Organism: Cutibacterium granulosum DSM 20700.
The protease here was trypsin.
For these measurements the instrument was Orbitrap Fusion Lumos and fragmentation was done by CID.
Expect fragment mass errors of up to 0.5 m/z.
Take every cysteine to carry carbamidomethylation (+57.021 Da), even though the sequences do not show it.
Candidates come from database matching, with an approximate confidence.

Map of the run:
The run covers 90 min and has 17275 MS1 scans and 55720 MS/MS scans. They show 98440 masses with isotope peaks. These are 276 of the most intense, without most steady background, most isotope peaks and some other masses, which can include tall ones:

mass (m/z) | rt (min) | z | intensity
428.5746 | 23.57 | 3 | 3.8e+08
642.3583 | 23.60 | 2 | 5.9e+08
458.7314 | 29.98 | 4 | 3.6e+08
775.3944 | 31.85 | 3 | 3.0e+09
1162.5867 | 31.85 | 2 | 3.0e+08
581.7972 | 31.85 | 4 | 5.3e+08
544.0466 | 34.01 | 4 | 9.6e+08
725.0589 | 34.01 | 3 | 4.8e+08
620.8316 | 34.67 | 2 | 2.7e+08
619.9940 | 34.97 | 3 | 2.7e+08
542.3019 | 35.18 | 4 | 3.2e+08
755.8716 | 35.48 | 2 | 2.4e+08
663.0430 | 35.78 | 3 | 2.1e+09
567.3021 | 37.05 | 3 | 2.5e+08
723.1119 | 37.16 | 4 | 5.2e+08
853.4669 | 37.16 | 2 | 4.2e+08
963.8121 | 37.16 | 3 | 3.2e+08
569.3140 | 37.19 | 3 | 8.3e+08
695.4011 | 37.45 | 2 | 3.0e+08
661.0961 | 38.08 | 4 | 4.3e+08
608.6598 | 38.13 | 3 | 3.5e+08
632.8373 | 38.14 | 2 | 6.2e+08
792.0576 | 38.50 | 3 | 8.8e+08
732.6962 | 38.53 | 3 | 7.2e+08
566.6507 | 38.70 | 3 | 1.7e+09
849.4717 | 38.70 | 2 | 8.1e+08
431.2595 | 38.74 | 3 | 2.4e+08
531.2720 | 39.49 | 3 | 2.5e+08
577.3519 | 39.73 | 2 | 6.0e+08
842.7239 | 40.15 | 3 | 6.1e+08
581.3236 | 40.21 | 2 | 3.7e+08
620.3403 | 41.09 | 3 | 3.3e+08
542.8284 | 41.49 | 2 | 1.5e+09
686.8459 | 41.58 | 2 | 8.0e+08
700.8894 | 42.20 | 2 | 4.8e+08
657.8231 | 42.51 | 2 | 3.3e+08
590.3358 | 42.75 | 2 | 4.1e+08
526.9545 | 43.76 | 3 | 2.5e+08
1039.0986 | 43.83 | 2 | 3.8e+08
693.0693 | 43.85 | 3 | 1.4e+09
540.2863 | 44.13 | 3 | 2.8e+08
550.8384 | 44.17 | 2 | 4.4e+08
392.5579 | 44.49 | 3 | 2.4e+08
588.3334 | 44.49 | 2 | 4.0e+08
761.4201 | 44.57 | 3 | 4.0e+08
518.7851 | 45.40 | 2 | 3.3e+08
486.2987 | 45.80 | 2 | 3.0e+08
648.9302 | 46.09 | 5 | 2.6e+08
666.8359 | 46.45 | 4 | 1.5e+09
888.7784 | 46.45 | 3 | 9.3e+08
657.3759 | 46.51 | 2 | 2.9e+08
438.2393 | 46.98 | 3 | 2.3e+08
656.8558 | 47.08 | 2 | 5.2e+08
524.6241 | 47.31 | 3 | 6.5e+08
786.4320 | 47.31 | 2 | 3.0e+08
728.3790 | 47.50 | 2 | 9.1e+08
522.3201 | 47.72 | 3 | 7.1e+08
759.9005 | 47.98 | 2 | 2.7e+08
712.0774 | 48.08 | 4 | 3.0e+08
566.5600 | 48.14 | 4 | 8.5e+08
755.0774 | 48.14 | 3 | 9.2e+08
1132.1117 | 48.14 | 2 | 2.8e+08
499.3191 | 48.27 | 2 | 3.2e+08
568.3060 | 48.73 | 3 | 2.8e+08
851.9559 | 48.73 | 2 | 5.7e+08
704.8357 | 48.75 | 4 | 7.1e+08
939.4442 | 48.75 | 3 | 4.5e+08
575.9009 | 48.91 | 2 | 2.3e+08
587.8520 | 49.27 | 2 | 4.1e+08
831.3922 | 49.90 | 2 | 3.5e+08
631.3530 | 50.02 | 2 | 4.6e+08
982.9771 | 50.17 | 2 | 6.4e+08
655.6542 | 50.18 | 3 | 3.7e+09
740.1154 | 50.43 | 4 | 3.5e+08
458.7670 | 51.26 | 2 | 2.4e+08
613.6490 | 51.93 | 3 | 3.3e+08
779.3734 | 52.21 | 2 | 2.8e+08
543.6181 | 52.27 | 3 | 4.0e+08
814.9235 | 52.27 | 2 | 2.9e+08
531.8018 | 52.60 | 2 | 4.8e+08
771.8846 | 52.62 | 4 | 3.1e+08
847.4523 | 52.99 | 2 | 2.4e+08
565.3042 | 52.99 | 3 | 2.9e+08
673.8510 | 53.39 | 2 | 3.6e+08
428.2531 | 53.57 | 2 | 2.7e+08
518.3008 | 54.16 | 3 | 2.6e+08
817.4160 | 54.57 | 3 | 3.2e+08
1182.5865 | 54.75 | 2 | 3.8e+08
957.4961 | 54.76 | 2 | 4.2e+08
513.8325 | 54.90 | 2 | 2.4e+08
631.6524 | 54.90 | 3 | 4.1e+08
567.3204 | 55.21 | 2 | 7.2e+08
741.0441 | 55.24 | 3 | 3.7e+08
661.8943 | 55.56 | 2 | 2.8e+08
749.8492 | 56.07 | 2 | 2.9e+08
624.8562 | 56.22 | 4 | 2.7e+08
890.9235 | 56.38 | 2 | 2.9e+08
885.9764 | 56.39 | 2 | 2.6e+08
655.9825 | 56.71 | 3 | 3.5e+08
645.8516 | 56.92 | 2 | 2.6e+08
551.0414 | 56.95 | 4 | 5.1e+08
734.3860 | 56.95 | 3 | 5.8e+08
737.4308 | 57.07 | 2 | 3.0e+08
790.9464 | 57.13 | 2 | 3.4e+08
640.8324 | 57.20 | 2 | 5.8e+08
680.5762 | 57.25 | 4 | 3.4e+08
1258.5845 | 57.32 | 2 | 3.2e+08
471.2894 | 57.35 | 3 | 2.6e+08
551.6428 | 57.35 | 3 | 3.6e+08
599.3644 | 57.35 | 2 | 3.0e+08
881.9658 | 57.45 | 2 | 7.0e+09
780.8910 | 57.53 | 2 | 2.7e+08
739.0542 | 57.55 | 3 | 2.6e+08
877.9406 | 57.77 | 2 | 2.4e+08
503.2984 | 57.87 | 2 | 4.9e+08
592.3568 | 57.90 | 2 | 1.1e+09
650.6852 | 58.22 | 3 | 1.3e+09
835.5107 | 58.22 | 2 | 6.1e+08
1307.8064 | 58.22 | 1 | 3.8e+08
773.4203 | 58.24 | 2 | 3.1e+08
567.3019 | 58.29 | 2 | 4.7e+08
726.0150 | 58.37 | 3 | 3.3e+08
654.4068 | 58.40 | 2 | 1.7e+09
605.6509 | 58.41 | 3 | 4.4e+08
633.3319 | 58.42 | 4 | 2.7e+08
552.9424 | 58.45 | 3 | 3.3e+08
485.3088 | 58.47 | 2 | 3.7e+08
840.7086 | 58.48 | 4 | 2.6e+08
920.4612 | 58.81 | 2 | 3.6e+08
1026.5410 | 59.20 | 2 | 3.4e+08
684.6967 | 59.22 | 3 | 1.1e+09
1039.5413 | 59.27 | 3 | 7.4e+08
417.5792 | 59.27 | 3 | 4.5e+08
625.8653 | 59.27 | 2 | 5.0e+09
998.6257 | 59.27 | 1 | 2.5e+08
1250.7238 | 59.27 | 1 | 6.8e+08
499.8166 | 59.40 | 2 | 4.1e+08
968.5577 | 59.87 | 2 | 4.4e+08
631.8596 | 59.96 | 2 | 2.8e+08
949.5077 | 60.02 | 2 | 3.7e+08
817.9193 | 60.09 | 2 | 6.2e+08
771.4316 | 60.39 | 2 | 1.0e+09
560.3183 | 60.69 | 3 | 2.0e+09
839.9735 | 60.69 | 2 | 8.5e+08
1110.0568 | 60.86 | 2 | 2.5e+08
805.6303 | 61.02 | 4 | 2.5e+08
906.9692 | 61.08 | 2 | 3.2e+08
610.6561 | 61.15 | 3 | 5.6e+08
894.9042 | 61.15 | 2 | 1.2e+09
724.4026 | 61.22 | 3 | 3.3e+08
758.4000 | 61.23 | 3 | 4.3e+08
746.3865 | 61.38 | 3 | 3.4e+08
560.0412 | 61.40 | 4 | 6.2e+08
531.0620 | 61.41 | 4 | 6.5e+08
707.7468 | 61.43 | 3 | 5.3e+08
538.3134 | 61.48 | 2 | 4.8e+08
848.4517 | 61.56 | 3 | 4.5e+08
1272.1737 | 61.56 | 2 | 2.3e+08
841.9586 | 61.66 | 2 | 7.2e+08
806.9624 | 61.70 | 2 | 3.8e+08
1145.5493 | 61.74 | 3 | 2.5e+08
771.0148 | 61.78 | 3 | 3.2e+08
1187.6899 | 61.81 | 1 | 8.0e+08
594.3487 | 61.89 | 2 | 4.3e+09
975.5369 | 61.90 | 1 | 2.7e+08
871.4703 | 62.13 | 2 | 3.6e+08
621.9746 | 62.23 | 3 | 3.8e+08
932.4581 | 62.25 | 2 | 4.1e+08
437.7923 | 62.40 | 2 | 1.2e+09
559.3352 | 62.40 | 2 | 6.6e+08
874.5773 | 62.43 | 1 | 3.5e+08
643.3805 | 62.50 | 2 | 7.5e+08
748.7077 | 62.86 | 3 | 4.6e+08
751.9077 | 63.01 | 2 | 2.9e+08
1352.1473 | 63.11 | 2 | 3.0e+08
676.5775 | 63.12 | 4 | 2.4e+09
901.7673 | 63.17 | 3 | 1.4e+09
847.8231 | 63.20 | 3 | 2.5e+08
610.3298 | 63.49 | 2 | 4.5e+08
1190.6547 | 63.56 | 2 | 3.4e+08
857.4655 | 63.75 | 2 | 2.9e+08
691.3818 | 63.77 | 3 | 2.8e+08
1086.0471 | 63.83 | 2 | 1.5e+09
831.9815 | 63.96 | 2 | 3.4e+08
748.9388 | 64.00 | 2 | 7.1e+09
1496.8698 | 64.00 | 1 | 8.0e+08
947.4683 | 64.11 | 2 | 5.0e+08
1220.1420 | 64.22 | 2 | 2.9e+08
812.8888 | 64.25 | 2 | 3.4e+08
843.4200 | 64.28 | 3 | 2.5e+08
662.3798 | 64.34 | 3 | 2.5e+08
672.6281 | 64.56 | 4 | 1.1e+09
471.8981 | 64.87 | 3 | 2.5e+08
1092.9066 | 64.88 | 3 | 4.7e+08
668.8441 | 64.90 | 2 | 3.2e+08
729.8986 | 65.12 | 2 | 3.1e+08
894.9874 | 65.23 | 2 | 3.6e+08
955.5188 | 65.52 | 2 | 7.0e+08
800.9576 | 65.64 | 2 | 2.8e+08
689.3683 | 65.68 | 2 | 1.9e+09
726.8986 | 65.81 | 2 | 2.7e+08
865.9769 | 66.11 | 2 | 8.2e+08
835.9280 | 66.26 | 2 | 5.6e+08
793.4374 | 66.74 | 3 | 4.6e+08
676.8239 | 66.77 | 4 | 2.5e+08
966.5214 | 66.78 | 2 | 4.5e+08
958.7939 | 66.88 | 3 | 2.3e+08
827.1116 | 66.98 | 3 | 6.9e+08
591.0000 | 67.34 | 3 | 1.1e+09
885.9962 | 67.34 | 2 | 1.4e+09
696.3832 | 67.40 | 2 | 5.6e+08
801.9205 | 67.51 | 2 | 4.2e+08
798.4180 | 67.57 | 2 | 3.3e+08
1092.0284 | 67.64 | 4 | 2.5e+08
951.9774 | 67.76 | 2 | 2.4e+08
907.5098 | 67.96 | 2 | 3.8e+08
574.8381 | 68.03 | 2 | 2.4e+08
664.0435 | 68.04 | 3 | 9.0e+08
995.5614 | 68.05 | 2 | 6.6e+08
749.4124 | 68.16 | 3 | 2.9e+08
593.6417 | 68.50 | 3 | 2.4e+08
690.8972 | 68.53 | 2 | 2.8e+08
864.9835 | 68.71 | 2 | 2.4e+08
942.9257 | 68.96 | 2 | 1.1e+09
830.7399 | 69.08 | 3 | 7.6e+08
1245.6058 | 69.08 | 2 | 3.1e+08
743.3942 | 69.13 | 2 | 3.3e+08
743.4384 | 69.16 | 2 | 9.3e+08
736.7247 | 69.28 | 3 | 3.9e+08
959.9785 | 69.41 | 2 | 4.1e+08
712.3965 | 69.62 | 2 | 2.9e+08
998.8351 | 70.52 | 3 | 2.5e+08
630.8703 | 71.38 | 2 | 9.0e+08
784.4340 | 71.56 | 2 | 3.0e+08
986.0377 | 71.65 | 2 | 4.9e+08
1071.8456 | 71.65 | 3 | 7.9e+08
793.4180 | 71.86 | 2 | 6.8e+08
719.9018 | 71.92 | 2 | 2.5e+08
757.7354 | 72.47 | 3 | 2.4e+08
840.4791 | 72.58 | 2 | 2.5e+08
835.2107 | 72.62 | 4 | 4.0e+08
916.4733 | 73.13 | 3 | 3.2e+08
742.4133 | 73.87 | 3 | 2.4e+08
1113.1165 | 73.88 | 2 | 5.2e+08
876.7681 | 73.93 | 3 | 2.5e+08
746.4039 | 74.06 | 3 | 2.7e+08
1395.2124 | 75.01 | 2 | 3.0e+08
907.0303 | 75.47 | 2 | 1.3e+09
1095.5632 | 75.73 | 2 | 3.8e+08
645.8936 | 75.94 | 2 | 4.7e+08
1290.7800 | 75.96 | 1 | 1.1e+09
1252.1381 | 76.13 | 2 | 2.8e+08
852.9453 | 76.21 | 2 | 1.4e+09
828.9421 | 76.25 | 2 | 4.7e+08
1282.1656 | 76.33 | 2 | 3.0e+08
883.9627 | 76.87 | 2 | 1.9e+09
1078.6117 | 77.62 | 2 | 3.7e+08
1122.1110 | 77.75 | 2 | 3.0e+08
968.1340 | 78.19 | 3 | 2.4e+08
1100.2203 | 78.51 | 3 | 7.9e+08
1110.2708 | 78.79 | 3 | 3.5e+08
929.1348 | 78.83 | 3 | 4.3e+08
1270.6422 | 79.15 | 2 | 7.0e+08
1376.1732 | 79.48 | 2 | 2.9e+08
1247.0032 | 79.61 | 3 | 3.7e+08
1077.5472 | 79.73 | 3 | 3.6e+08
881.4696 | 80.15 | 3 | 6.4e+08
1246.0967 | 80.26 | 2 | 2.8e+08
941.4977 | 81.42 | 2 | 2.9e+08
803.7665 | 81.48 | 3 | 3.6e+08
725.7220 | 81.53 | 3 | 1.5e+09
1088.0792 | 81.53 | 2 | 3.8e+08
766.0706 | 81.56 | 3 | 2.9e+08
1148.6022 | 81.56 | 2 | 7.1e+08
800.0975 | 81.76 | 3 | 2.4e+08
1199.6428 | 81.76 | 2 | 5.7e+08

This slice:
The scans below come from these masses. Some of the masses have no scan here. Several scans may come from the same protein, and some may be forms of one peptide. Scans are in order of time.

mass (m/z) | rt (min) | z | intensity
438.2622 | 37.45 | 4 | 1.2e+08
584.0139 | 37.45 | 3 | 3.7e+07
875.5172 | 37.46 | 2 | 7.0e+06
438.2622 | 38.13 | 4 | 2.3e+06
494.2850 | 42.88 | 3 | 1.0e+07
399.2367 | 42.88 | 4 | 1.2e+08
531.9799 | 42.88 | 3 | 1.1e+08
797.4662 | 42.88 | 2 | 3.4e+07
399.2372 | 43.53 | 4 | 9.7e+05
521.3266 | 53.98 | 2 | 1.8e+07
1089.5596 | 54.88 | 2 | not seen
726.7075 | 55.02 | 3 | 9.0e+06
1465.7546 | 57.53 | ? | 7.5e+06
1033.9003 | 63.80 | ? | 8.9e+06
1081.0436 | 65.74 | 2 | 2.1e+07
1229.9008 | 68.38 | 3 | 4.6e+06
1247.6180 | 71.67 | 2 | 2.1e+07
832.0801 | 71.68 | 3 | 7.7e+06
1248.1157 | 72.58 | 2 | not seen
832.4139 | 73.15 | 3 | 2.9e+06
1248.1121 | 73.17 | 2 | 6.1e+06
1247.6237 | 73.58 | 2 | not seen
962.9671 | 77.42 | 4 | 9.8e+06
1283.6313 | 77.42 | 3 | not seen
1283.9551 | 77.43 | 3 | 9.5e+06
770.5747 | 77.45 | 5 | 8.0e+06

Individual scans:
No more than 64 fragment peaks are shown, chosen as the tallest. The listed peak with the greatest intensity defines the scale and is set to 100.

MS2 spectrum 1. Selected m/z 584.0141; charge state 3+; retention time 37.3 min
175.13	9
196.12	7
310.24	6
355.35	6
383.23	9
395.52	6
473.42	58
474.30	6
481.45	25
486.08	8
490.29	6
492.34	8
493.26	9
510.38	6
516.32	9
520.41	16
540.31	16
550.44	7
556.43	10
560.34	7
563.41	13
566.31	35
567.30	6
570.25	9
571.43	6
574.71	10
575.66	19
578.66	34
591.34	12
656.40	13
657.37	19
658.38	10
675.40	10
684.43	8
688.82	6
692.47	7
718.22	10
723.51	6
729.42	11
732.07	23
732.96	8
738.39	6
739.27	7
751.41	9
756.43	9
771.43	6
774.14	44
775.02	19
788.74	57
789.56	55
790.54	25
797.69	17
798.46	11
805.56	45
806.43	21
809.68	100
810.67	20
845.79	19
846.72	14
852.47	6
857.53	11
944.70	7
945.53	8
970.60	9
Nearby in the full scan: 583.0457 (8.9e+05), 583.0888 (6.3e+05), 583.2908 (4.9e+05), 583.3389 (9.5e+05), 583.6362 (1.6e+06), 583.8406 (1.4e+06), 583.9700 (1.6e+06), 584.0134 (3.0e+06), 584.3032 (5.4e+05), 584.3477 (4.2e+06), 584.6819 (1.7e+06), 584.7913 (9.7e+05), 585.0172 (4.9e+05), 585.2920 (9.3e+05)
Top candidate: RLIHLGDRPYQLLR [almost certain]
Source protein: Fe-S osidoreductase (L860_08670, A0A9X5LSH9)
Explained peaks: y1 175.13, a3 355.35, b3 or y3-H2O 383.23, y6^2+ 395.52, y7^2+ 473.42, b8^2+ 481.45, b4 520.41, y9-H2O^2+ 550.44, y11^2+ 684.43, y5 692.47, b12^2+ or y12-H2O^2+ 732.07, y6-H2O 771.43, b13^2+ 788.74, y13^2+ 797.69, b7 805.56, b7 iso1 806.43, b8-NH3 944.70, y7 945.53

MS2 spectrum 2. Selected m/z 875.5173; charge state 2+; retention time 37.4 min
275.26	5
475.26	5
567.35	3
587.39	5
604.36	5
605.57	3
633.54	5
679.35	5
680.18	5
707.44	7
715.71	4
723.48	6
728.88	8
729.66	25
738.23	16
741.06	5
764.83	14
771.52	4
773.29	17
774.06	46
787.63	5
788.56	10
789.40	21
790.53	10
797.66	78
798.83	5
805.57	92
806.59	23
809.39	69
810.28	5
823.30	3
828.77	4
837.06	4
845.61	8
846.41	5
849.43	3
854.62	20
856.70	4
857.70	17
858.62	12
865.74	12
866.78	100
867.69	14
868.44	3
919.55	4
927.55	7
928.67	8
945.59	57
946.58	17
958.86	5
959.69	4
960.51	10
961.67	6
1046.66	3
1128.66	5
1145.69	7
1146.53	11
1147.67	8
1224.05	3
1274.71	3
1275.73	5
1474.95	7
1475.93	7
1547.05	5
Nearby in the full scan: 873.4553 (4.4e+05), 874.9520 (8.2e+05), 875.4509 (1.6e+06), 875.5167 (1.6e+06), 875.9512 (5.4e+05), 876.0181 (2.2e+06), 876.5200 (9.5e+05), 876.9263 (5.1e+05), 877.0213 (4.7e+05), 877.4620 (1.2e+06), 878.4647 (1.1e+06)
Same neutral mass as scan 1, at another charge and at about the same time. Shared peaks include that scan's b7, y7 and y13^2+.
Top candidate: RLIHLGDRPYQLLR [highly likely]
Source protein: Fe-S osidoreductase (L860_08670, A0A9X5LSH9)
Explained peaks: b5 633.54, y12^2+ 741.06, y6-H2O 771.52, b7-H2O 787.63, y6 789.40, y6 iso1 790.53, y13^2+ 797.66, b7 805.57, b7 iso1 806.59, p-H2O^2+ 866.78, y7-H2O 927.55, y7-NH3 928.67, y7 945.59, y7 iso1 946.58

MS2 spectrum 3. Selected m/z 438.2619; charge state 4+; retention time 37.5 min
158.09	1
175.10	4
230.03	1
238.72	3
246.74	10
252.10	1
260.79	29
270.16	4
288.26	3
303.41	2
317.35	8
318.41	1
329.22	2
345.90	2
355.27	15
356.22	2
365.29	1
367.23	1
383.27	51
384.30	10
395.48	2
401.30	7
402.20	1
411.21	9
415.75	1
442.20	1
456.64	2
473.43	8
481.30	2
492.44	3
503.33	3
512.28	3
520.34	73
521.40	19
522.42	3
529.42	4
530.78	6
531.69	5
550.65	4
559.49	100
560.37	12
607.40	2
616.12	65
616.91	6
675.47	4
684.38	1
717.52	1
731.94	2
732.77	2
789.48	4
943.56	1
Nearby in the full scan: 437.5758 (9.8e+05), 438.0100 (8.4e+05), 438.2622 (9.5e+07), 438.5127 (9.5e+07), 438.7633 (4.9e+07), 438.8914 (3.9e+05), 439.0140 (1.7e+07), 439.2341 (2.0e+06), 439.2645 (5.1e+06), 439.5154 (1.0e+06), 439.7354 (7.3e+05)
Same neutral mass as scan 1, in a different charge state and at about the same time. Recurring here: scan 1's b4, y1, y6^2+ and y7^2+.
Top candidate: RLIHLGDRPYQLLR [almost certain]
Source protein: Fe-S osidoreductase (L860_08670, A0A9X5LSH9)
Explained peaks: y1 175.10, b4^2+ 260.79, y2 288.26, b5^2+ 317.35, a3 355.27, b3 383.27, y6^2+ 395.48, y3 401.30, y3 iso1 402.20, y10^3+ 411.21, y7^2+ 473.43, b4-NH3 503.33, y4-NH3 512.28, b4 520.34, b4 iso1 521.40, y4 529.42, y8^2+ 530.78, y9^2+ 559.49, y10^2+ 616.12, y6 789.48

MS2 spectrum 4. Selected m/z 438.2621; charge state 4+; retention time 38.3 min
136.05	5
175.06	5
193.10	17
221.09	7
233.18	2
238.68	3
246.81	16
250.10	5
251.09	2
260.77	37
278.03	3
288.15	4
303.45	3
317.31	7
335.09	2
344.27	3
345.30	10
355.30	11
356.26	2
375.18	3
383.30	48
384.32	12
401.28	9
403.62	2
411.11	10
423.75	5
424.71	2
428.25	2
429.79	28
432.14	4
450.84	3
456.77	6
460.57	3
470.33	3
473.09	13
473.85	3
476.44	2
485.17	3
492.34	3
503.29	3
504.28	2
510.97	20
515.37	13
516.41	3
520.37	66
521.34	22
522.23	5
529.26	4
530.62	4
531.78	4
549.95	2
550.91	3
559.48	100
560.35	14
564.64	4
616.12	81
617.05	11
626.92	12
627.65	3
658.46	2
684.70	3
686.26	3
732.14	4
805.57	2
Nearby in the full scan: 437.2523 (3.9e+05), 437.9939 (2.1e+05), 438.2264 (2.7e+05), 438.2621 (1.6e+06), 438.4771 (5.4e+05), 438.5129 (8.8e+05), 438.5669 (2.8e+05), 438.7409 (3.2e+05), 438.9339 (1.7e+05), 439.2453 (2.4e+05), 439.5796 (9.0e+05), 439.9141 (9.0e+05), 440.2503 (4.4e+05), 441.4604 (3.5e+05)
Same precursor as scan 3. Recurring here: scan 3's b4^2+, y1, y2, y3, y4, y9^2+, y10^2+ and y10^3+.
Top candidate: RLIHLGDRPYQLLR [almost certain]
Source protein: Fe-S osidoreductase (L860_08670, A0A9X5LSH9)
Explained peaks: Imm-Y 136.05, y1 175.06, b4^2+ 260.77, y2 288.15, a3 355.30, b3 383.30, b3 iso1 384.32, y3 401.28, y10^3+ 411.11, b4 520.37, b4 iso1 521.34, y4 529.26, y9^2+ 559.48, y10^2+ 616.12, b7 805.57

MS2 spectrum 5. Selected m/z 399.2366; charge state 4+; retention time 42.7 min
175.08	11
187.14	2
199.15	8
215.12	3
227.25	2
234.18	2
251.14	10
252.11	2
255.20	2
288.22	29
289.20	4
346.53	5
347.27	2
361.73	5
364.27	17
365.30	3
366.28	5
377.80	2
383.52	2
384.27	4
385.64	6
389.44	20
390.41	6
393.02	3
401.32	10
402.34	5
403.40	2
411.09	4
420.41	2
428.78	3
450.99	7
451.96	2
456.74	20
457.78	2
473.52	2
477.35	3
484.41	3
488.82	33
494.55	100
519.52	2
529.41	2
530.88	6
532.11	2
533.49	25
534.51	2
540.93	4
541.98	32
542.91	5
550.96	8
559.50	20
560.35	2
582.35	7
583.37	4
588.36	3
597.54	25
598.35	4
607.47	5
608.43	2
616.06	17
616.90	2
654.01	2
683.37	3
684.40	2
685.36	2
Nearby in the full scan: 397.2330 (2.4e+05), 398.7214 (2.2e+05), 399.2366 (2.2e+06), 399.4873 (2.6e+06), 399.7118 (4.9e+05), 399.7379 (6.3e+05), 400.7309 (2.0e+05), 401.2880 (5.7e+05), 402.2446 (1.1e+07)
Against scan 3, this peptide measures about 156.10 Da lighter. Recurring here: scan 3's y1, y2, y3, y4, y9^2+ and y10^2+. Moved by the same mass: scan 3's b3 to 227.25 (b2 here), b4 to 364.27 (b3 here).
Top candidate: LIHLGDRPYQLLR [almost certain]
Source protein: Fe-S osidoreductase (L860_08670, A0A9X5LSH9)
Explained peaks: y1 175.08, a2 199.15, b2 227.25, y2 288.22, b3 364.27, b3 iso1 365.30, y3 401.32, y11^3+ 456.74, b4 477.35, y12^3+ 494.55, y4 529.41, b9^2+ 533.49, y9^2+ 559.50, b10^2+ 597.54, y10^2+ 616.06

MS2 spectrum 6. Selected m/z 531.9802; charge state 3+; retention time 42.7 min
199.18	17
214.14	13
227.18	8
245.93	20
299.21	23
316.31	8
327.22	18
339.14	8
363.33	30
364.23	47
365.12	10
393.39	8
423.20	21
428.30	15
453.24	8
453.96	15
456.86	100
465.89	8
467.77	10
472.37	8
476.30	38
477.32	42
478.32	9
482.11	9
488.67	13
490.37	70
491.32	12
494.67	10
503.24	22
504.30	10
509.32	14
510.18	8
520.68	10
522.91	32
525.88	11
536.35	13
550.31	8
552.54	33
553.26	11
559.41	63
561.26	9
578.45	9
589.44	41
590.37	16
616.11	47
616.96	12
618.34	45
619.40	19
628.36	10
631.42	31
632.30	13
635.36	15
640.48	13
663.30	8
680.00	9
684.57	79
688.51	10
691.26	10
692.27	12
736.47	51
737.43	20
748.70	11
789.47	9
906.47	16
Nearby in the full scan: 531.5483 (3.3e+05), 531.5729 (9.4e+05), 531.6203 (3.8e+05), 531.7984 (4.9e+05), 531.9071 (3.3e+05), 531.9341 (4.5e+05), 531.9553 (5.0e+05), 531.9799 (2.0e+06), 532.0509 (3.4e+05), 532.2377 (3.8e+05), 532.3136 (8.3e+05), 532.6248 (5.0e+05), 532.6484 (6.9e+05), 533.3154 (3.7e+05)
The same neutral mass as scan 5, in a different charge state and at about the same time. Recurring here: that scan's b2, b3, b4, y9^2+, y10^2+ and y11^3+.
Top candidate: LIHLGDRPYQLLR [highly likely]
Source protein: Fe-S osidoreductase (L860_08670, A0A9X5LSH9)
Explained peaks: a2 199.18, b2 227.18, b6-H2O^2+ 316.31, b3 364.23, b3 iso1 365.12, y11^3+ 456.86, b4 477.32, b4 iso1 478.32, y9-H2O^2+ 550.31, y9^2+ 559.41, y10^2+ 616.11, y11^2+ 684.57, y5 692.27, y6 789.47

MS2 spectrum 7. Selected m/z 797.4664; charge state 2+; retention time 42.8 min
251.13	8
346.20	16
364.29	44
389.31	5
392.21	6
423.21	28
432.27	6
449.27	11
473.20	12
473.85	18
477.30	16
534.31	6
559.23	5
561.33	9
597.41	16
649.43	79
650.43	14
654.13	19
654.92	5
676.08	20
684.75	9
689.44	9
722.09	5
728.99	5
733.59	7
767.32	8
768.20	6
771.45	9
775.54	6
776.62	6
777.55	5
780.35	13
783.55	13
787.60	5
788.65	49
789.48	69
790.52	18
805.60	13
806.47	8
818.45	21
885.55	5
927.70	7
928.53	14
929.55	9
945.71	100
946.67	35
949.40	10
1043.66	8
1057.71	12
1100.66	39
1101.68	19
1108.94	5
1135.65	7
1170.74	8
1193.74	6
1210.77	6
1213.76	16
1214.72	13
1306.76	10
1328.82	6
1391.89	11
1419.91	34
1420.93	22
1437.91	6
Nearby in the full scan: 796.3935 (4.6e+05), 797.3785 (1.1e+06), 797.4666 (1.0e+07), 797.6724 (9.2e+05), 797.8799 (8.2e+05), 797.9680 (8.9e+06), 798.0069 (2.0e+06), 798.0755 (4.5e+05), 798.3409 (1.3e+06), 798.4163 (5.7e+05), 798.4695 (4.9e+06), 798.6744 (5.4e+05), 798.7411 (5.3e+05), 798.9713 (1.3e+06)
Same neutral mass as scan 6, at another charge and at about the same time. The peaks in common include that scan's b3, b4, y6 and y11^2+.
Top candidate: LIHLGDRPYQLLR [almost certain]
Source protein: Fe-S osidoreductase (L860_08670, A0A9X5LSH9)
Explained peaks: b3-H2O 346.20, b3 364.29, b4 477.30, b5 534.31, b10^2+ 597.41, b6 649.43, b6 iso1 650.43, b11^2+ 654.13, y11^2+ 684.75, b7-H2O 787.60, p-H2O^2+ 788.65, y6 789.48, y6 iso1 790.52, b7 805.60, b7 iso1 806.47, b8-NH3 885.55, y7-H2O 927.70, y7-NH3 928.53, y7-NH3 iso1 929.55, y7 945.71, y7 iso1 946.67, y8-NH3 1043.66, y9-NH3 1100.66, y9-NH3 iso1 1101.68, b10 1193.74, y10-NH3 1213.76, y10-NH3 iso1 1214.72, b11 1306.76, a12 1391.89, b12 1419.91, b12 iso1 1420.93

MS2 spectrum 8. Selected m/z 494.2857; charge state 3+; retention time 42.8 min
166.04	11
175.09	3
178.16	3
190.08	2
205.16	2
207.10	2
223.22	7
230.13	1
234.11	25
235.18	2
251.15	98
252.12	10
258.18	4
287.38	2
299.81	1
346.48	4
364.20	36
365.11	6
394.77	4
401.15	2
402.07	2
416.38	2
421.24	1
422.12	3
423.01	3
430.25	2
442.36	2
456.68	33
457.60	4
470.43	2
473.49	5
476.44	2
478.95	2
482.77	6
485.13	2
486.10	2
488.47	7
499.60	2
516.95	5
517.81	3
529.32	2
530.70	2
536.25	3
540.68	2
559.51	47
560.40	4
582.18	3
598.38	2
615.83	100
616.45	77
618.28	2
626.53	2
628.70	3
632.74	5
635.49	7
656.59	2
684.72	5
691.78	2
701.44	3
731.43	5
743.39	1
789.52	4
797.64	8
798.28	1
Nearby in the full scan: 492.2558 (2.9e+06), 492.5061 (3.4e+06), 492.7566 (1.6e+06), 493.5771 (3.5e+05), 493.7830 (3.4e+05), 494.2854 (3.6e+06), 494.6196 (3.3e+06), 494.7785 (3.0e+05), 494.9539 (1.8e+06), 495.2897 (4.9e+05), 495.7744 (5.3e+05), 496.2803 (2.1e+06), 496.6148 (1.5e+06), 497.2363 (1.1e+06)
Against scan 5, this peptide measures about 113.08 Da lighter. The two peak together, so the shorter may have broken off the longer in the ion source. Recurring here: that scan's y1, y9^2+, y10^2+ and y11^3+. Shifted by that mass: scan 5's b3 to 251.15 (b2 here), b4 to 364.20 (b3 here).
Top candidate: IHLGDRPYQLLR [almost certain]
Source protein: Fe-S osidoreductase (L860_08670, A0A9X5LSH9)
Explained peaks: y1 175.09, a2 223.22, b2-NH3 234.11, b2 251.15, b3 364.20, b3 iso1 365.11, y11^3+ 456.68, y7^2+ 473.49, b5 536.25, y9^2+ 559.51, y10^2+ 615.83

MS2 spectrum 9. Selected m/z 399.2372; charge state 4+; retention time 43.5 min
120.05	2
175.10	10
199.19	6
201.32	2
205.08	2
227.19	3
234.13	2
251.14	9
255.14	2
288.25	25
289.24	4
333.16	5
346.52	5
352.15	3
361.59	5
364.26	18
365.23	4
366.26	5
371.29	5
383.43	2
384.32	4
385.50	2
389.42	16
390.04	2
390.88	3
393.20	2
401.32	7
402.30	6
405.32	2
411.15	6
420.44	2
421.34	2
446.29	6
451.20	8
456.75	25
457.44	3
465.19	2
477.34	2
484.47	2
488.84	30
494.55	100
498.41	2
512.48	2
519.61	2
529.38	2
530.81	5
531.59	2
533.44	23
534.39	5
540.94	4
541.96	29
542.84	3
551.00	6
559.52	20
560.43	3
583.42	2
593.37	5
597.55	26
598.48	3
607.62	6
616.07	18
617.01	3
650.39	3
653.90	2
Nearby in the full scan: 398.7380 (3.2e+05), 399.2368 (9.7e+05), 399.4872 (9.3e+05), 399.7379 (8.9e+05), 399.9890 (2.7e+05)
Same neutral mass as scan 6, at another charge. Recurring here: that scan's b2, b3, b4, y9^2+, y10^2+ and y11^3+.
Top candidate: LIHLGDRPYQLLR [almost certain]
Source protein: Fe-S osidoreductase (L860_08670, A0A9X5LSH9)
Explained peaks: y1 175.10, a2 199.19, b2 227.19, y2 288.25, b3 364.26, b3 iso1 365.23, y3 401.32, y11^3+ 456.75, b4 477.34, y12^3+ 494.55, b9^2+ 533.44, y9^2+ 559.52, b10^2+ 597.55, y10^2+ 616.07

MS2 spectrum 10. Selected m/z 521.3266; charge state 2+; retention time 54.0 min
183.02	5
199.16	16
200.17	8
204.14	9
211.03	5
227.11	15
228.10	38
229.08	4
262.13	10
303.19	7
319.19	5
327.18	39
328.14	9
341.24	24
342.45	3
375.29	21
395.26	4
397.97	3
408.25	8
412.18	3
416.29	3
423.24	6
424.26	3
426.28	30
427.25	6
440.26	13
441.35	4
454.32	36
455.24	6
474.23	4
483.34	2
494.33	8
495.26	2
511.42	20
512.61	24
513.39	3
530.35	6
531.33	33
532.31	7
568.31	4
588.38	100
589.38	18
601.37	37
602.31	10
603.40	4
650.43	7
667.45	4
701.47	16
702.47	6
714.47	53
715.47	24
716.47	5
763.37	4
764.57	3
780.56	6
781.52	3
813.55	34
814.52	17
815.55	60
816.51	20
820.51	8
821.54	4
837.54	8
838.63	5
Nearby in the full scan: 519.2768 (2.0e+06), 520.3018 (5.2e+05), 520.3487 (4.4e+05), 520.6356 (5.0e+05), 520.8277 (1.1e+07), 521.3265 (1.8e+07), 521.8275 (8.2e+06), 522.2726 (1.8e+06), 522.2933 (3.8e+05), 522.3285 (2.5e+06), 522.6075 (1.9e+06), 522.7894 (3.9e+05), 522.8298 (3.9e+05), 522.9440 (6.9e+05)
Top candidate: LLNIGGVLSR [almost certain]
Source protein: Fe-S osidoreductase (L860_08670, A0A9X5LSH9)
Explained peaks: a2 199.16, b2 227.11, y2 262.13, b3 341.24, y3 375.29, y8^2+ 408.25, b4 454.32, b4 iso1 455.24, y4 474.23, a5 483.34, b5-NH3 494.33, b5-NH3 iso1 495.26, b5 511.42, p-H2O^2+ 512.61, y5 531.33, y5 iso1 532.31, b6 568.31, y6 588.38, y6 iso1 589.38, b7-NH3 650.43, b7 667.45, y7 701.47, y7 iso1 702.47, b8 780.56, b8 iso1 781.52, y8 815.55, y8 iso1 816.51

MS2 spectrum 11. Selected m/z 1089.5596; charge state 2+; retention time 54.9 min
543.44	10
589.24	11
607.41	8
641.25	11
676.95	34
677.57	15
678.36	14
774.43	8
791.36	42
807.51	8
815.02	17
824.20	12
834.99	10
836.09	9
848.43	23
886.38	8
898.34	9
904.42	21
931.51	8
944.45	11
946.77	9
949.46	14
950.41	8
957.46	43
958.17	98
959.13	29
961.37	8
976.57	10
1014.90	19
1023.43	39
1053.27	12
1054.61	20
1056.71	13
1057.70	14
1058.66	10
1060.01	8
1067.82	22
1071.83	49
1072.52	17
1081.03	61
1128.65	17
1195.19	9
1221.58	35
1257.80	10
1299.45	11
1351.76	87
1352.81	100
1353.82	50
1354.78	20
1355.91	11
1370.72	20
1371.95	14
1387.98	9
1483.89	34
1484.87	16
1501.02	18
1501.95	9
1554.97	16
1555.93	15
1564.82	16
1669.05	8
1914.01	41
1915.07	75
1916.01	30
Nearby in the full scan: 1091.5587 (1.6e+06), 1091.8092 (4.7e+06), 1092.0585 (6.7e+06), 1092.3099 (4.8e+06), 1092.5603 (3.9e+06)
Top candidate: QNSGVKPIHLAEILANTEED [highly likely]
Source protein: Fe-S osidoreductase (L860_08670, A0A9X5LSH9)
Explained peaks: y5-H2O 589.24, y7 791.36, b8-NH3 807.51, y8-H2O 886.38, y8 904.42, b9-NH3 944.45, p-H2O^2+ 1081.03, b11-NH3 1128.65, b13-NH3 1370.72, b14 1501.02, b14 iso1 1501.95, b15-NH3 1554.97, b15-NH3 iso1 1555.93, y14 1564.82

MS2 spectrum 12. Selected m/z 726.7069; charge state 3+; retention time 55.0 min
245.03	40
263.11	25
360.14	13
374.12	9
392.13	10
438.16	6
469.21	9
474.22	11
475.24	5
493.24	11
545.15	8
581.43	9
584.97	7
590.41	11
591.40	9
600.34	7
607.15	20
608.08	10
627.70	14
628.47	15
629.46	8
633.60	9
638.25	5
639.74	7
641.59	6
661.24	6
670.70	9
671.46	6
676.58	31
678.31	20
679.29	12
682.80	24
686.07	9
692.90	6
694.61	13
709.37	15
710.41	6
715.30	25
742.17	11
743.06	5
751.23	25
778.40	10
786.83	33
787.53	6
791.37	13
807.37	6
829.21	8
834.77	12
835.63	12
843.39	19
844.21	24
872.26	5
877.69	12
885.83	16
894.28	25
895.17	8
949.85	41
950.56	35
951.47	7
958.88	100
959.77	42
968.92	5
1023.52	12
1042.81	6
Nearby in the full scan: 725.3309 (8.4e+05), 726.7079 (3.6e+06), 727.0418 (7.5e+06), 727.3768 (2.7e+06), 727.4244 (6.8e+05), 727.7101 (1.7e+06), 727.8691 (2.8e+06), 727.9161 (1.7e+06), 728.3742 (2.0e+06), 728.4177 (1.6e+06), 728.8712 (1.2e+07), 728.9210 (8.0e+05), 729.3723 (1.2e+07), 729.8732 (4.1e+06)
Top candidate: QNSGVKPIHLAEILANTEED [highly likely]
Source protein: Fe-S osidoreductase (L860_08670, A0A9X5LSH9)
Explained peaks: y2 263.11, y3-H2O 374.12, y3 392.13, b5-NH3 469.21, y4 493.24, y5 607.15, y5 iso1 608.08, y6-NH3 661.24, y6 678.31, b13^2+ 694.61, b14-H2O^2+ 742.17, b14^2+ 751.23, b15^2+ 786.83, y7 791.37, b8-NH3 807.37, b16^2+ 843.39, b17^2+ 894.28, b18^2+ 958.88, b19^2+ 1023.52

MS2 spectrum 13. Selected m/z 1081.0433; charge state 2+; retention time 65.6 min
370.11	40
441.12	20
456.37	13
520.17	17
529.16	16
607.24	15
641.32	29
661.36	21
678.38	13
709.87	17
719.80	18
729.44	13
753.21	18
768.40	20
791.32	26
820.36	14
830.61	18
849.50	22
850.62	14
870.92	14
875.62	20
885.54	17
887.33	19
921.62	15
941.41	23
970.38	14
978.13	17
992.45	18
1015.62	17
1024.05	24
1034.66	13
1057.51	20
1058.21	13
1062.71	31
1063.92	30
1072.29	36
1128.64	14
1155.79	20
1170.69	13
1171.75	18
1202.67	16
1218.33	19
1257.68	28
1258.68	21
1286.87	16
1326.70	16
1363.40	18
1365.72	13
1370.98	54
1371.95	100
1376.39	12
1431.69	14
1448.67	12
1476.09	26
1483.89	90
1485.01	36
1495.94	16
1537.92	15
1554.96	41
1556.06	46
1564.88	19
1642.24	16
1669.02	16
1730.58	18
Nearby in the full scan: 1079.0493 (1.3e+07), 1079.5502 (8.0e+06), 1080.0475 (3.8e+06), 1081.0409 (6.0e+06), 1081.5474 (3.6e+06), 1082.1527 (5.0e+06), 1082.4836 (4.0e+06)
Relative to scan 12, the neutral mass is about 17.03 Da lighter. Shared peaks include that scan's y5, y6 and y7.
Top candidate: (pyro)-QNSGVKPIHLAEILANTEED [almost certain]
Source protein: Fe-S osidoreductase (L860_08670, A0A9X5LSH9)
Explained peaks: b4 370.11, a5 441.12, y5 607.24, y6-NH3 661.36, y6 678.38, y7 791.32, b10 1057.51, p-H2O^2+ 1072.29, b11 1128.64, b12 1257.68, b12 iso1 1258.68, b13 1370.98, b14 1483.89, b14 iso1 1485.01, b15-NH3 1537.92, b15 1554.96, b15 iso1 1556.06, y14 1564.88, b16 1669.02

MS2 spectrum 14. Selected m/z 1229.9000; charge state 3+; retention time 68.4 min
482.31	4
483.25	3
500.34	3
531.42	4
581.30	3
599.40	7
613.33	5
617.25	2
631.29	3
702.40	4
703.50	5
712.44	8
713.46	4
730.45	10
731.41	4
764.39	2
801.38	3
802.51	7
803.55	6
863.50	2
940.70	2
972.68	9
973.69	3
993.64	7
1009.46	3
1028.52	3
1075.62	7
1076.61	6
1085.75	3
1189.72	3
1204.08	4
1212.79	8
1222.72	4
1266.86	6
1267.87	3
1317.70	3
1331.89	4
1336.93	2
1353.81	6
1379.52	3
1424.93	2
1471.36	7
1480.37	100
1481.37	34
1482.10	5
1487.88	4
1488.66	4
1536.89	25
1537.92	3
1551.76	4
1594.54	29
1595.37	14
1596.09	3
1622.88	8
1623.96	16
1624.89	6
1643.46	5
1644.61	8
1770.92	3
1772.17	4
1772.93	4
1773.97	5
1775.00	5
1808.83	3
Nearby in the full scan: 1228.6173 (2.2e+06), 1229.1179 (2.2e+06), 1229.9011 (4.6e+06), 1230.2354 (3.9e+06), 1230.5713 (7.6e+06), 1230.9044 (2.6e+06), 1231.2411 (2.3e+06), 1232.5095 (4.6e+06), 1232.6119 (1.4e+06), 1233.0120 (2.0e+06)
Top candidate: GMTLVDLPAEEQCCGFGGTFSIKNPDVSAAMAADK [highly likely]
Source protein: Fe-S osidoreductase (L860_08670, A0A9X5LSH9)
Explained peaks: b6 617.25, b7-H2O 712.44, b7-H2O iso1 713.46, b7 730.45, b7 iso1 731.41, y8 764.39, y9 863.50, y19^2+ 940.70, b10-H2O 1009.46, y11 1075.62, y11 iso1 1076.61, y12 1189.72, y13 1317.70, b15-NH3 1644.61, b16 1808.83

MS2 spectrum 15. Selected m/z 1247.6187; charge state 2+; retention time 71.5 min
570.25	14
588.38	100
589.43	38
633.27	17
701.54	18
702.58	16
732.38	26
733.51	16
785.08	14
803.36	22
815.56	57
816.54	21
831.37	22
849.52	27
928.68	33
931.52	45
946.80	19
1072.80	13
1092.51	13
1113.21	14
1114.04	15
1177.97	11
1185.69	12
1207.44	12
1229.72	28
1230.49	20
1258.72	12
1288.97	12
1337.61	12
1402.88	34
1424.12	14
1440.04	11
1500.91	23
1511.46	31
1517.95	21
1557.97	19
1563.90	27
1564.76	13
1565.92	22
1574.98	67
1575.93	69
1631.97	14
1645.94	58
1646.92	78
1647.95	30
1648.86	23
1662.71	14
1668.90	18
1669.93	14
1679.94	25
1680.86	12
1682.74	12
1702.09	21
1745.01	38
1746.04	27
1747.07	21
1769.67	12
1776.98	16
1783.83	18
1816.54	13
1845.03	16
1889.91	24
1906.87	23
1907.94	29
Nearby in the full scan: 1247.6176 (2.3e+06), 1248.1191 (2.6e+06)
Compared with scan 10, the neutral mass is about 1452.58 Da heavier. Recurring here: that scan's y6, y7 and y8. Shifted by that mass: scan 10's b2 to 1679.94 (b16 here), b4 to 1906.87 (b18 here).
Top candidate: ETGAEYVVAGDNSCLLNIGGVLSR [highly likely]
Source protein: Fe-S osidoreductase (L860_08670, A0A9X5LSH9)
Explained peaks: y6 588.38, y6 iso1 589.43, b6-H2O 633.27, y7 701.54, b7-H2O 732.38, b7-H2O iso1 733.51, y8 815.56, y8 iso1 816.54, b8 849.52, y9 928.68, b11 1092.51, y13 1402.88, y14 1517.95, y15 1574.98, y15 iso1 1575.93, y16 1645.94, b16 1679.94, b16 iso1 1680.86, y17 1745.01, y17 iso1 1746.04, b18-NH3 1889.91, b18 1906.87, b18 iso1 1907.94

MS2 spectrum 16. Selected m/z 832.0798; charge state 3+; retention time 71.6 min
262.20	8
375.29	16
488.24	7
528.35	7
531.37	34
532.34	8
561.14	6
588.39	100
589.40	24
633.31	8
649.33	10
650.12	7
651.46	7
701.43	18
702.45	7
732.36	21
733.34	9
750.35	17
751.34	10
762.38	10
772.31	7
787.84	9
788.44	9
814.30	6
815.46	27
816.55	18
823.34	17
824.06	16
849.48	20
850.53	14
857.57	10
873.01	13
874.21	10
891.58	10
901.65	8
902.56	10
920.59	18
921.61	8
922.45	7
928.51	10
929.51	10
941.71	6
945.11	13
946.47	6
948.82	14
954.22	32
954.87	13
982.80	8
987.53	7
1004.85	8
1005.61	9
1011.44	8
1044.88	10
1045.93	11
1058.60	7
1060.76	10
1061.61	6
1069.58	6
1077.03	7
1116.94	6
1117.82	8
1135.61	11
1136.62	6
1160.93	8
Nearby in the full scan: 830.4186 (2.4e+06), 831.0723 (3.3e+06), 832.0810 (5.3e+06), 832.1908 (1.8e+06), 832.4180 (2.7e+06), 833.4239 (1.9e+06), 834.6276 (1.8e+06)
Same neutral mass as scan 15, in a different charge state and at about the same time. The peaks in common include that scan's b8, y6, y7, y8 and y9.
Top candidate: ETGAEYVVAGDNSCLLNIGGVLSR [almost certain]
Source protein: Fe-S osidoreductase (L860_08670, A0A9X5LSH9)
Explained peaks: y2 262.20, y3 375.29, b5 488.24, y5 531.37, y5 iso1 532.34, y6 588.39, y6 iso1 589.40, b6-H2O 633.31, y7 701.43, y7 iso1 702.45, b7-H2O 732.36, b7-H2O iso1 733.34, b7 750.35, b7 iso1 751.34, y15^2+ 787.84, y8 815.46, y8 iso1 816.55, y16^2+ 823.34, b8 849.48, b8 iso1 850.53, y17^2+ 873.01, b9-H2O 902.56, b9 920.59, b9 iso1 921.61, y9 928.51, b18-H2O^2+ 945.11, b18^2+ 954.22, b19^2+ 982.80, b21^2+ 1060.76, b23^2+ 1160.93

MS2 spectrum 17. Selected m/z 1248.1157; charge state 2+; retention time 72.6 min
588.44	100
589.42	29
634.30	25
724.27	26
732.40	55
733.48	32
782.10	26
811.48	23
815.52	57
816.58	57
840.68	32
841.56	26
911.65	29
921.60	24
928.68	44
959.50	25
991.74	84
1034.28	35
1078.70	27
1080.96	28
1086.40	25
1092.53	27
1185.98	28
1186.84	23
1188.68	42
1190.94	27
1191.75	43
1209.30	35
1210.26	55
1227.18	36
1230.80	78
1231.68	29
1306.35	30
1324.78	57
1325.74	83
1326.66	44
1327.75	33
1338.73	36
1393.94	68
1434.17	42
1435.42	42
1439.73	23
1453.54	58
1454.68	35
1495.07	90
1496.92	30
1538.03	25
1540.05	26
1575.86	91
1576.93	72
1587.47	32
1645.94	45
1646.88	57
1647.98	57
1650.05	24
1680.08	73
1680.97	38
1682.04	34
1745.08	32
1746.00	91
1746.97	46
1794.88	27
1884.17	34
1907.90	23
Compared with scan 15, the neutral mass is about 0.99 Da heavier. Recurring here: scan 15's b11, y6, y8 and y9.
Top candidate: ETGAEYVVAGDN(deam)SCLLNIGGVLSR [highly likely]
Source protein: Fe-S osidoreductase (L860_08670, A0A9X5LSH9)
Explained peaks: y6 588.44, y6 iso1 589.42, b6-NH3 634.30, b7-H2O 732.40, b7-H2O iso1 733.48, y8 815.52, y9-NH3 911.65, y9 928.68, b10-H2O 959.50, b11 1092.53, y15 1575.86, y15 iso1 1576.93, y16 1646.88, y16 iso1 1647.98, y17 1746.00, y17 iso1 1746.97, b17 1794.88, b18 1907.90

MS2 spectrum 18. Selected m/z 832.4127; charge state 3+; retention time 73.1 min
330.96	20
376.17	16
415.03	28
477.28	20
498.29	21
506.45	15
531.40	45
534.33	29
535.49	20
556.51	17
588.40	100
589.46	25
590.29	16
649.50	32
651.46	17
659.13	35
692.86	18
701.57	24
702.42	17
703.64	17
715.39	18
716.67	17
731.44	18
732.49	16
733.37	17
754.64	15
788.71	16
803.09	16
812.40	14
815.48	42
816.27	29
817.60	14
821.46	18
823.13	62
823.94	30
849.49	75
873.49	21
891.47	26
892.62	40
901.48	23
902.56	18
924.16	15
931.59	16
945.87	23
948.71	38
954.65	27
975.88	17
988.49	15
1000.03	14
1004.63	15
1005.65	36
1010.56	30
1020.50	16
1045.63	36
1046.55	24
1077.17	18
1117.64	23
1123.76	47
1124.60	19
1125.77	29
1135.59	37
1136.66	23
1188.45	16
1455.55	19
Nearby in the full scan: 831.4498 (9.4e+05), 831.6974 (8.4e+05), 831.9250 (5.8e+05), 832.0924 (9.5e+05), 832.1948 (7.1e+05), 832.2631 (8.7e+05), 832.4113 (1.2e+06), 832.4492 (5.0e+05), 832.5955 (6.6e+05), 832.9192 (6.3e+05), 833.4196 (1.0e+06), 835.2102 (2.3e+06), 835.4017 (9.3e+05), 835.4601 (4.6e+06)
Relative to scan 15, the neutral mass is about 0.99 Da heavier. Recurring here: that scan's b8, y6, y7 and y8.
Top candidate: ETGAEYVVAGDN(deam)SCLLNIGGVLSR [more likely than not]; alternatively ETGAEYVVAGDNSCLLN(deam)IGGVLSR [less likely]
Localization is not certain.
Source protein: Fe-S osidoreductase (L860_08670, A0A9X5LSH9), if the peptide is right
Explained peaks under the best match: y5 531.40, y6 588.40, y6 iso1 589.46, b6 651.46, y7 701.57, y15^2+ 788.71, y8 815.48, a8 821.46, b8 849.49, y17^2+ 873.49, b18^2+ 954.65, y19^2+ 1004.63, b22^2+ 1117.64

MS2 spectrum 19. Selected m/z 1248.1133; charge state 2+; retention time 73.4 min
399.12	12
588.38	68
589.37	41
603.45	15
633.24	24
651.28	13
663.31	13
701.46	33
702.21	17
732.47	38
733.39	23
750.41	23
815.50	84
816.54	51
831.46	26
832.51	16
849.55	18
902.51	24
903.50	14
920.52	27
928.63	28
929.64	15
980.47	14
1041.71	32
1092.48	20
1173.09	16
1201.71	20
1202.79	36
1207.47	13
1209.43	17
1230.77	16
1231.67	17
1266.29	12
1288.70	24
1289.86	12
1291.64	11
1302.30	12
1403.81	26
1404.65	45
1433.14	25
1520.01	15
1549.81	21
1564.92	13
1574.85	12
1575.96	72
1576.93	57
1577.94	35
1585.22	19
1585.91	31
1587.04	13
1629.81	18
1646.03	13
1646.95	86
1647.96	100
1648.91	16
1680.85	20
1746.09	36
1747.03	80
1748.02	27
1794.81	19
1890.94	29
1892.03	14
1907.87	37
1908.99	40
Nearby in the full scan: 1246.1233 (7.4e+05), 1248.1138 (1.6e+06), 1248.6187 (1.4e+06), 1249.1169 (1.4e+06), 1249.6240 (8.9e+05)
The same precursor as scan 17. Shared peaks include scan 17's b17, b18, y6, y8, y9, y15, y16 and y17.
Top candidate: ETGAEYVVAGDN(deam)SCLLNIGGVLSR [almost certain]
Source protein: Fe-S osidoreductase (L860_08670, A0A9X5LSH9)
Explained peaks: y6 588.38, b6-H2O 633.24, b6 651.28, y7 701.46, b7-H2O 732.47, b7-H2O iso1 733.39, b7 750.41, y8 815.50, y8 iso1 816.54, b8-H2O 831.46, b8-H2O iso1 832.51, b8 849.55, b9-H2O 902.51, b9-H2O iso1 903.50, b9 920.52, y9 928.63, y9 iso1 929.64, y10 1041.71, b11 1092.48, y11 1201.71, b12 1207.47, y12 1288.70, y12 iso1 1289.86, y13 1403.81, b15-H2O 1549.81, y15 1575.96, y15 iso1 1576.93, y16-NH3 1629.81, y16 1646.95, y16 iso1 1647.96, b16 1680.85, y17 1746.09, b17 1794.81, b18-NH3 1890.94, b18-NH3 iso1 1892.03, b18 1907.87, b18 iso1 1908.99

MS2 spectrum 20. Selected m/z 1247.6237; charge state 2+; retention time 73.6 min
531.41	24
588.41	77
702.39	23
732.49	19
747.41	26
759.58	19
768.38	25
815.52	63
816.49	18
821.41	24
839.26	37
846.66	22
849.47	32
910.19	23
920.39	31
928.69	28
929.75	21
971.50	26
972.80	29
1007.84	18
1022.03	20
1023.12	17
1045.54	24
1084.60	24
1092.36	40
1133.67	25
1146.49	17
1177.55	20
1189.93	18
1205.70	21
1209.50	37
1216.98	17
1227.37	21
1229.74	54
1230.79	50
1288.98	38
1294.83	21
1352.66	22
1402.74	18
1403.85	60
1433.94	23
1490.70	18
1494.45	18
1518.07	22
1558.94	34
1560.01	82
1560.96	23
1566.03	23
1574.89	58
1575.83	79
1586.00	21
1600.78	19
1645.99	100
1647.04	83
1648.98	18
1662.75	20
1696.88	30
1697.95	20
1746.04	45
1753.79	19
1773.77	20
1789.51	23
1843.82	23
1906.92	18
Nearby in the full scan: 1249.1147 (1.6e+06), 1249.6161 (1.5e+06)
The same precursor as scan 15, but 2 min later. Shared peaks include that scan's b18, y6, y8, y9, y13, y14, y15 and y16.
Top candidate: ETGAEYVVAGDNSCLLNIGGVLSR [highly likely]
Source protein: Fe-S osidoreductase (L860_08670, A0A9X5LSH9)
Explained peaks: y5 531.41, y6 588.41, b7-H2O 732.49, y14^2+ 759.58, y8 815.52, y8 iso1 816.49, a8 821.41, b8 849.47, b9 920.39, y9 928.69, b11 1092.36, y12 1288.98, y13 1402.74, y14 1518.07, y15 1574.89, y16 1645.99, y16 iso1 1647.04, b16-NH3 1662.75, y18 1843.82, b18 1906.92

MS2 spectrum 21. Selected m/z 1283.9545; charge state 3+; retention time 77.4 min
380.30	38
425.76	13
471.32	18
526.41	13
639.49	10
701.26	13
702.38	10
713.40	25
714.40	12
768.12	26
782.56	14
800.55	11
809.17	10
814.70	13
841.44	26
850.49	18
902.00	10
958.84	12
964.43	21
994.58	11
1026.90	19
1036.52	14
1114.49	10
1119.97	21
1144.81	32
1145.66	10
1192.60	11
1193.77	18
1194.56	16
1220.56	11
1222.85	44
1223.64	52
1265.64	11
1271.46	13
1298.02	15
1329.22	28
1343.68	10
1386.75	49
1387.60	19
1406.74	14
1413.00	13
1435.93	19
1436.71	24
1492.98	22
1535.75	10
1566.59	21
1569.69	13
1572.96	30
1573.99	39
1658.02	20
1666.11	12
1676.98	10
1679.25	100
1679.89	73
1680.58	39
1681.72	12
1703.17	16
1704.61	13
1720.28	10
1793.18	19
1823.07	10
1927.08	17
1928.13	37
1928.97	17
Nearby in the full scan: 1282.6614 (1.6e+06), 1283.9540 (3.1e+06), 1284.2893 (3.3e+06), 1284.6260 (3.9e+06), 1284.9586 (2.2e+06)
Top candidate: unknown

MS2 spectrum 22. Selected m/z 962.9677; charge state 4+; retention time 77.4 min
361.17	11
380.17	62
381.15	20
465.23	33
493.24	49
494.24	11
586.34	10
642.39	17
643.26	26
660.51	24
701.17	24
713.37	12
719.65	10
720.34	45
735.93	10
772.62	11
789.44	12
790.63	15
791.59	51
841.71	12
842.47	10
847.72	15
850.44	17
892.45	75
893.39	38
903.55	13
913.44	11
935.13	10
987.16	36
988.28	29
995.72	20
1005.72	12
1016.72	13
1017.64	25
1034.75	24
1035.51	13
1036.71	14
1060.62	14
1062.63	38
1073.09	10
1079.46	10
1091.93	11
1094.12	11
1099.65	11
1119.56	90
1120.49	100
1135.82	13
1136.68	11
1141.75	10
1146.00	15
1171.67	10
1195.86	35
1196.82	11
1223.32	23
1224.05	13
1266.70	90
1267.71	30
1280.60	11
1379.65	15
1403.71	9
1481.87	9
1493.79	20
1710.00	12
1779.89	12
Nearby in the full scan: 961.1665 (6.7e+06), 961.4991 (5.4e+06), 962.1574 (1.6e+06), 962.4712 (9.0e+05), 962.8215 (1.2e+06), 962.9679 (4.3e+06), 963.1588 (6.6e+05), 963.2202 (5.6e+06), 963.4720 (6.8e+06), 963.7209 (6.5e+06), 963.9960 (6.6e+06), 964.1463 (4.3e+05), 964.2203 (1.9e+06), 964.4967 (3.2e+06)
Top candidate: TYDLPEFLVDVLGVTDVGAYFPHSVTYHPSCHGR [highly likely]
Source protein: Fe-S osidoreductase (L860_08670, A0A9X5LSH9)
Explained peaks: b3 380.17, b3 iso1 381.15, a4 465.23, b4 493.24, b4 iso1 494.24, b6-H2O 701.17, y6 713.37, y14^2+ 841.71, y7 850.44, y17^2+ 987.16, y18^2+ 1036.71, b9-H2O 1060.62, y19^2+ 1094.12, y30^3+ 1119.56, y32^3+ 1195.86

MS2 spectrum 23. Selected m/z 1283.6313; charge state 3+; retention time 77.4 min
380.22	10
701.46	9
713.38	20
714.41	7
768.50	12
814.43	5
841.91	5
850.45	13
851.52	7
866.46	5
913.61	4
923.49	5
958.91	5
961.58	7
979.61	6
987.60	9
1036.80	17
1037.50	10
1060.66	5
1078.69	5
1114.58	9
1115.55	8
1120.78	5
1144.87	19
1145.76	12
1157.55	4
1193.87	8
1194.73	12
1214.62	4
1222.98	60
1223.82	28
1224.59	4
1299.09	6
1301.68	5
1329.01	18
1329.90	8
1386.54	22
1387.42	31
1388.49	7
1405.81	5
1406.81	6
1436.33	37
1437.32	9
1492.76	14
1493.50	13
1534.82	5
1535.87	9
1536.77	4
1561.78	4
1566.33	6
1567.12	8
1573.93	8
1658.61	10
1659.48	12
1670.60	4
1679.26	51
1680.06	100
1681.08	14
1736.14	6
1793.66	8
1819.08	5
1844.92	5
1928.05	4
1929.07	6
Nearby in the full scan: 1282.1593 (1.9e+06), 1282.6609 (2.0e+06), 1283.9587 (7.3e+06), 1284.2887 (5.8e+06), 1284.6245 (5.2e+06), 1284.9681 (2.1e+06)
The same neutral mass as scan 22, at another charge and at about the same time. Shared peaks include scan 22's b3, y6, y7 and y18^2+.
Top candidate: TYDLPEFLVDVLGVTDVGAYFPHSVTYHPSCHGR [highly likely]
Source protein: Fe-S osidoreductase (L860_08670, A0A9X5LSH9)
Explained peaks: b3 380.22, b6-H2O 701.46, y6 713.38, y6 iso1 714.41, y7 850.45, y7 iso1 851.52, b7 866.46, b8-H2O 961.58, b8 979.61, y18^2+ 1036.80, b9-H2O 1060.66, b9 1078.69, y9 1114.58, y9 iso1 1115.55, y20^2+ 1144.87, y31^3+ 1157.55, y22^2+ 1222.98, y24^2+ 1329.01, y25^2+ 1386.54, b12 1405.81, y13 1534.82, b14 1561.78, y30^2+ 1679.26, y15 1844.92

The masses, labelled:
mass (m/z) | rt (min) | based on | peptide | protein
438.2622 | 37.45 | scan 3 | RLIHLGDRPYQLLR | Fe-S osidoreductase (A0A9X5LSH9)
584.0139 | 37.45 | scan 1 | RLIHLGDRPYQLLR | Fe-S osidoreductase (A0A9X5LSH9)
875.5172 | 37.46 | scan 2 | RLIHLGDRPYQLLR | Fe-S osidoreductase (A0A9X5LSH9)
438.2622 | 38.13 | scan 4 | RLIHLGDRPYQLLR | Fe-S osidoreductase (A0A9X5LSH9)
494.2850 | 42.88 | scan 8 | IHLGDRPYQLLR | Fe-S osidoreductase (A0A9X5LSH9)
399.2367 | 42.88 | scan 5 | LIHLGDRPYQLLR | Fe-S osidoreductase (A0A9X5LSH9)
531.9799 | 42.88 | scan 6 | LIHLGDRPYQLLR | Fe-S osidoreductase (A0A9X5LSH9)
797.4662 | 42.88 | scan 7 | LIHLGDRPYQLLR | Fe-S osidoreductase (A0A9X5LSH9)
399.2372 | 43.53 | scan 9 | LIHLGDRPYQLLR | Fe-S osidoreductase (A0A9X5LSH9)
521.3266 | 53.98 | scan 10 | LLNIGGVLSR | Fe-S osidoreductase (A0A9X5LSH9)
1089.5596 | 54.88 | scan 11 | QNSGVKPIHLAEILANTEED | Fe-S osidoreductase (A0A9X5LSH9)
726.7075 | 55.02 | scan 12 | QNSGVKPIHLAEILANTEED | Fe-S osidoreductase (A0A9X5LSH9)
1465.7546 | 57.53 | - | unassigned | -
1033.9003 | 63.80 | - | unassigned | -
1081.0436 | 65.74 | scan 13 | (pyro)-QNSGVKPIHLAEILANTEED | Fe-S osidoreductase (A0A9X5LSH9)
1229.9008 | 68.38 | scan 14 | GMTLVDLPAEEQCCGFGGTFSIKNPDVSAAMAADK | Fe-S osidoreductase (A0A9X5LSH9)
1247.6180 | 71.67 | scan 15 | ETGAEYVVAGDNSCLLNIGGVLSR | Fe-S osidoreductase (A0A9X5LSH9)
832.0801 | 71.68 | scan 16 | ETGAEYVVAGDNSCLLNIGGVLSR | Fe-S osidoreductase (A0A9X5LSH9)
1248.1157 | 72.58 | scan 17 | ETGAEYVVAGDN(deam)SCLLNIGGVLSR | Fe-S osidoreductase (A0A9X5LSH9)
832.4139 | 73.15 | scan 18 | ETGAEYVVAGDN(deam)SCLLNIGGVLSR (uncertain) | Fe-S osidoreductase (A0A9X5LSH9), if the peptide is right
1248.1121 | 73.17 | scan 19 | ETGAEYVVAGDN(deam)SCLLNIGGVLSR | Fe-S osidoreductase (A0A9X5LSH9)
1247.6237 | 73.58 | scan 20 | ETGAEYVVAGDNSCLLNIGGVLSR | Fe-S osidoreductase (A0A9X5LSH9)
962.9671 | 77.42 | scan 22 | TYDLPEFLVDVLGVTDVGAYFPHSVTYHPSCHGR | Fe-S osidoreductase (A0A9X5LSH9)
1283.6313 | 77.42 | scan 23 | TYDLPEFLVDVLGVTDVGAYFPHSVTYHPSCHGR | Fe-S osidoreductase (A0A9X5LSH9)
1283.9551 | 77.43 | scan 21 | unassigned | -
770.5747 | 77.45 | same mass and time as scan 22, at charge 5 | TYDLPEFLVDVLGVTDVGAYFPHSVTYHPSCHGR | Fe-S osidoreductase (A0A9X5LSH9)

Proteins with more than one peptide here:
- Scans 1, 2, 3, 4, 5, 6, 7, 8, 9, 10, 11, 12, 13, 14, 15, 16, 17, 19, 20, 22 and 23: 8 peptides of Fe-S osidoreductase (L860_08670, A0A9X5LSH9). These scans cover residues 126-173, 177-211 and 217-260 of its 260 residues. Scan 18 may belong here too.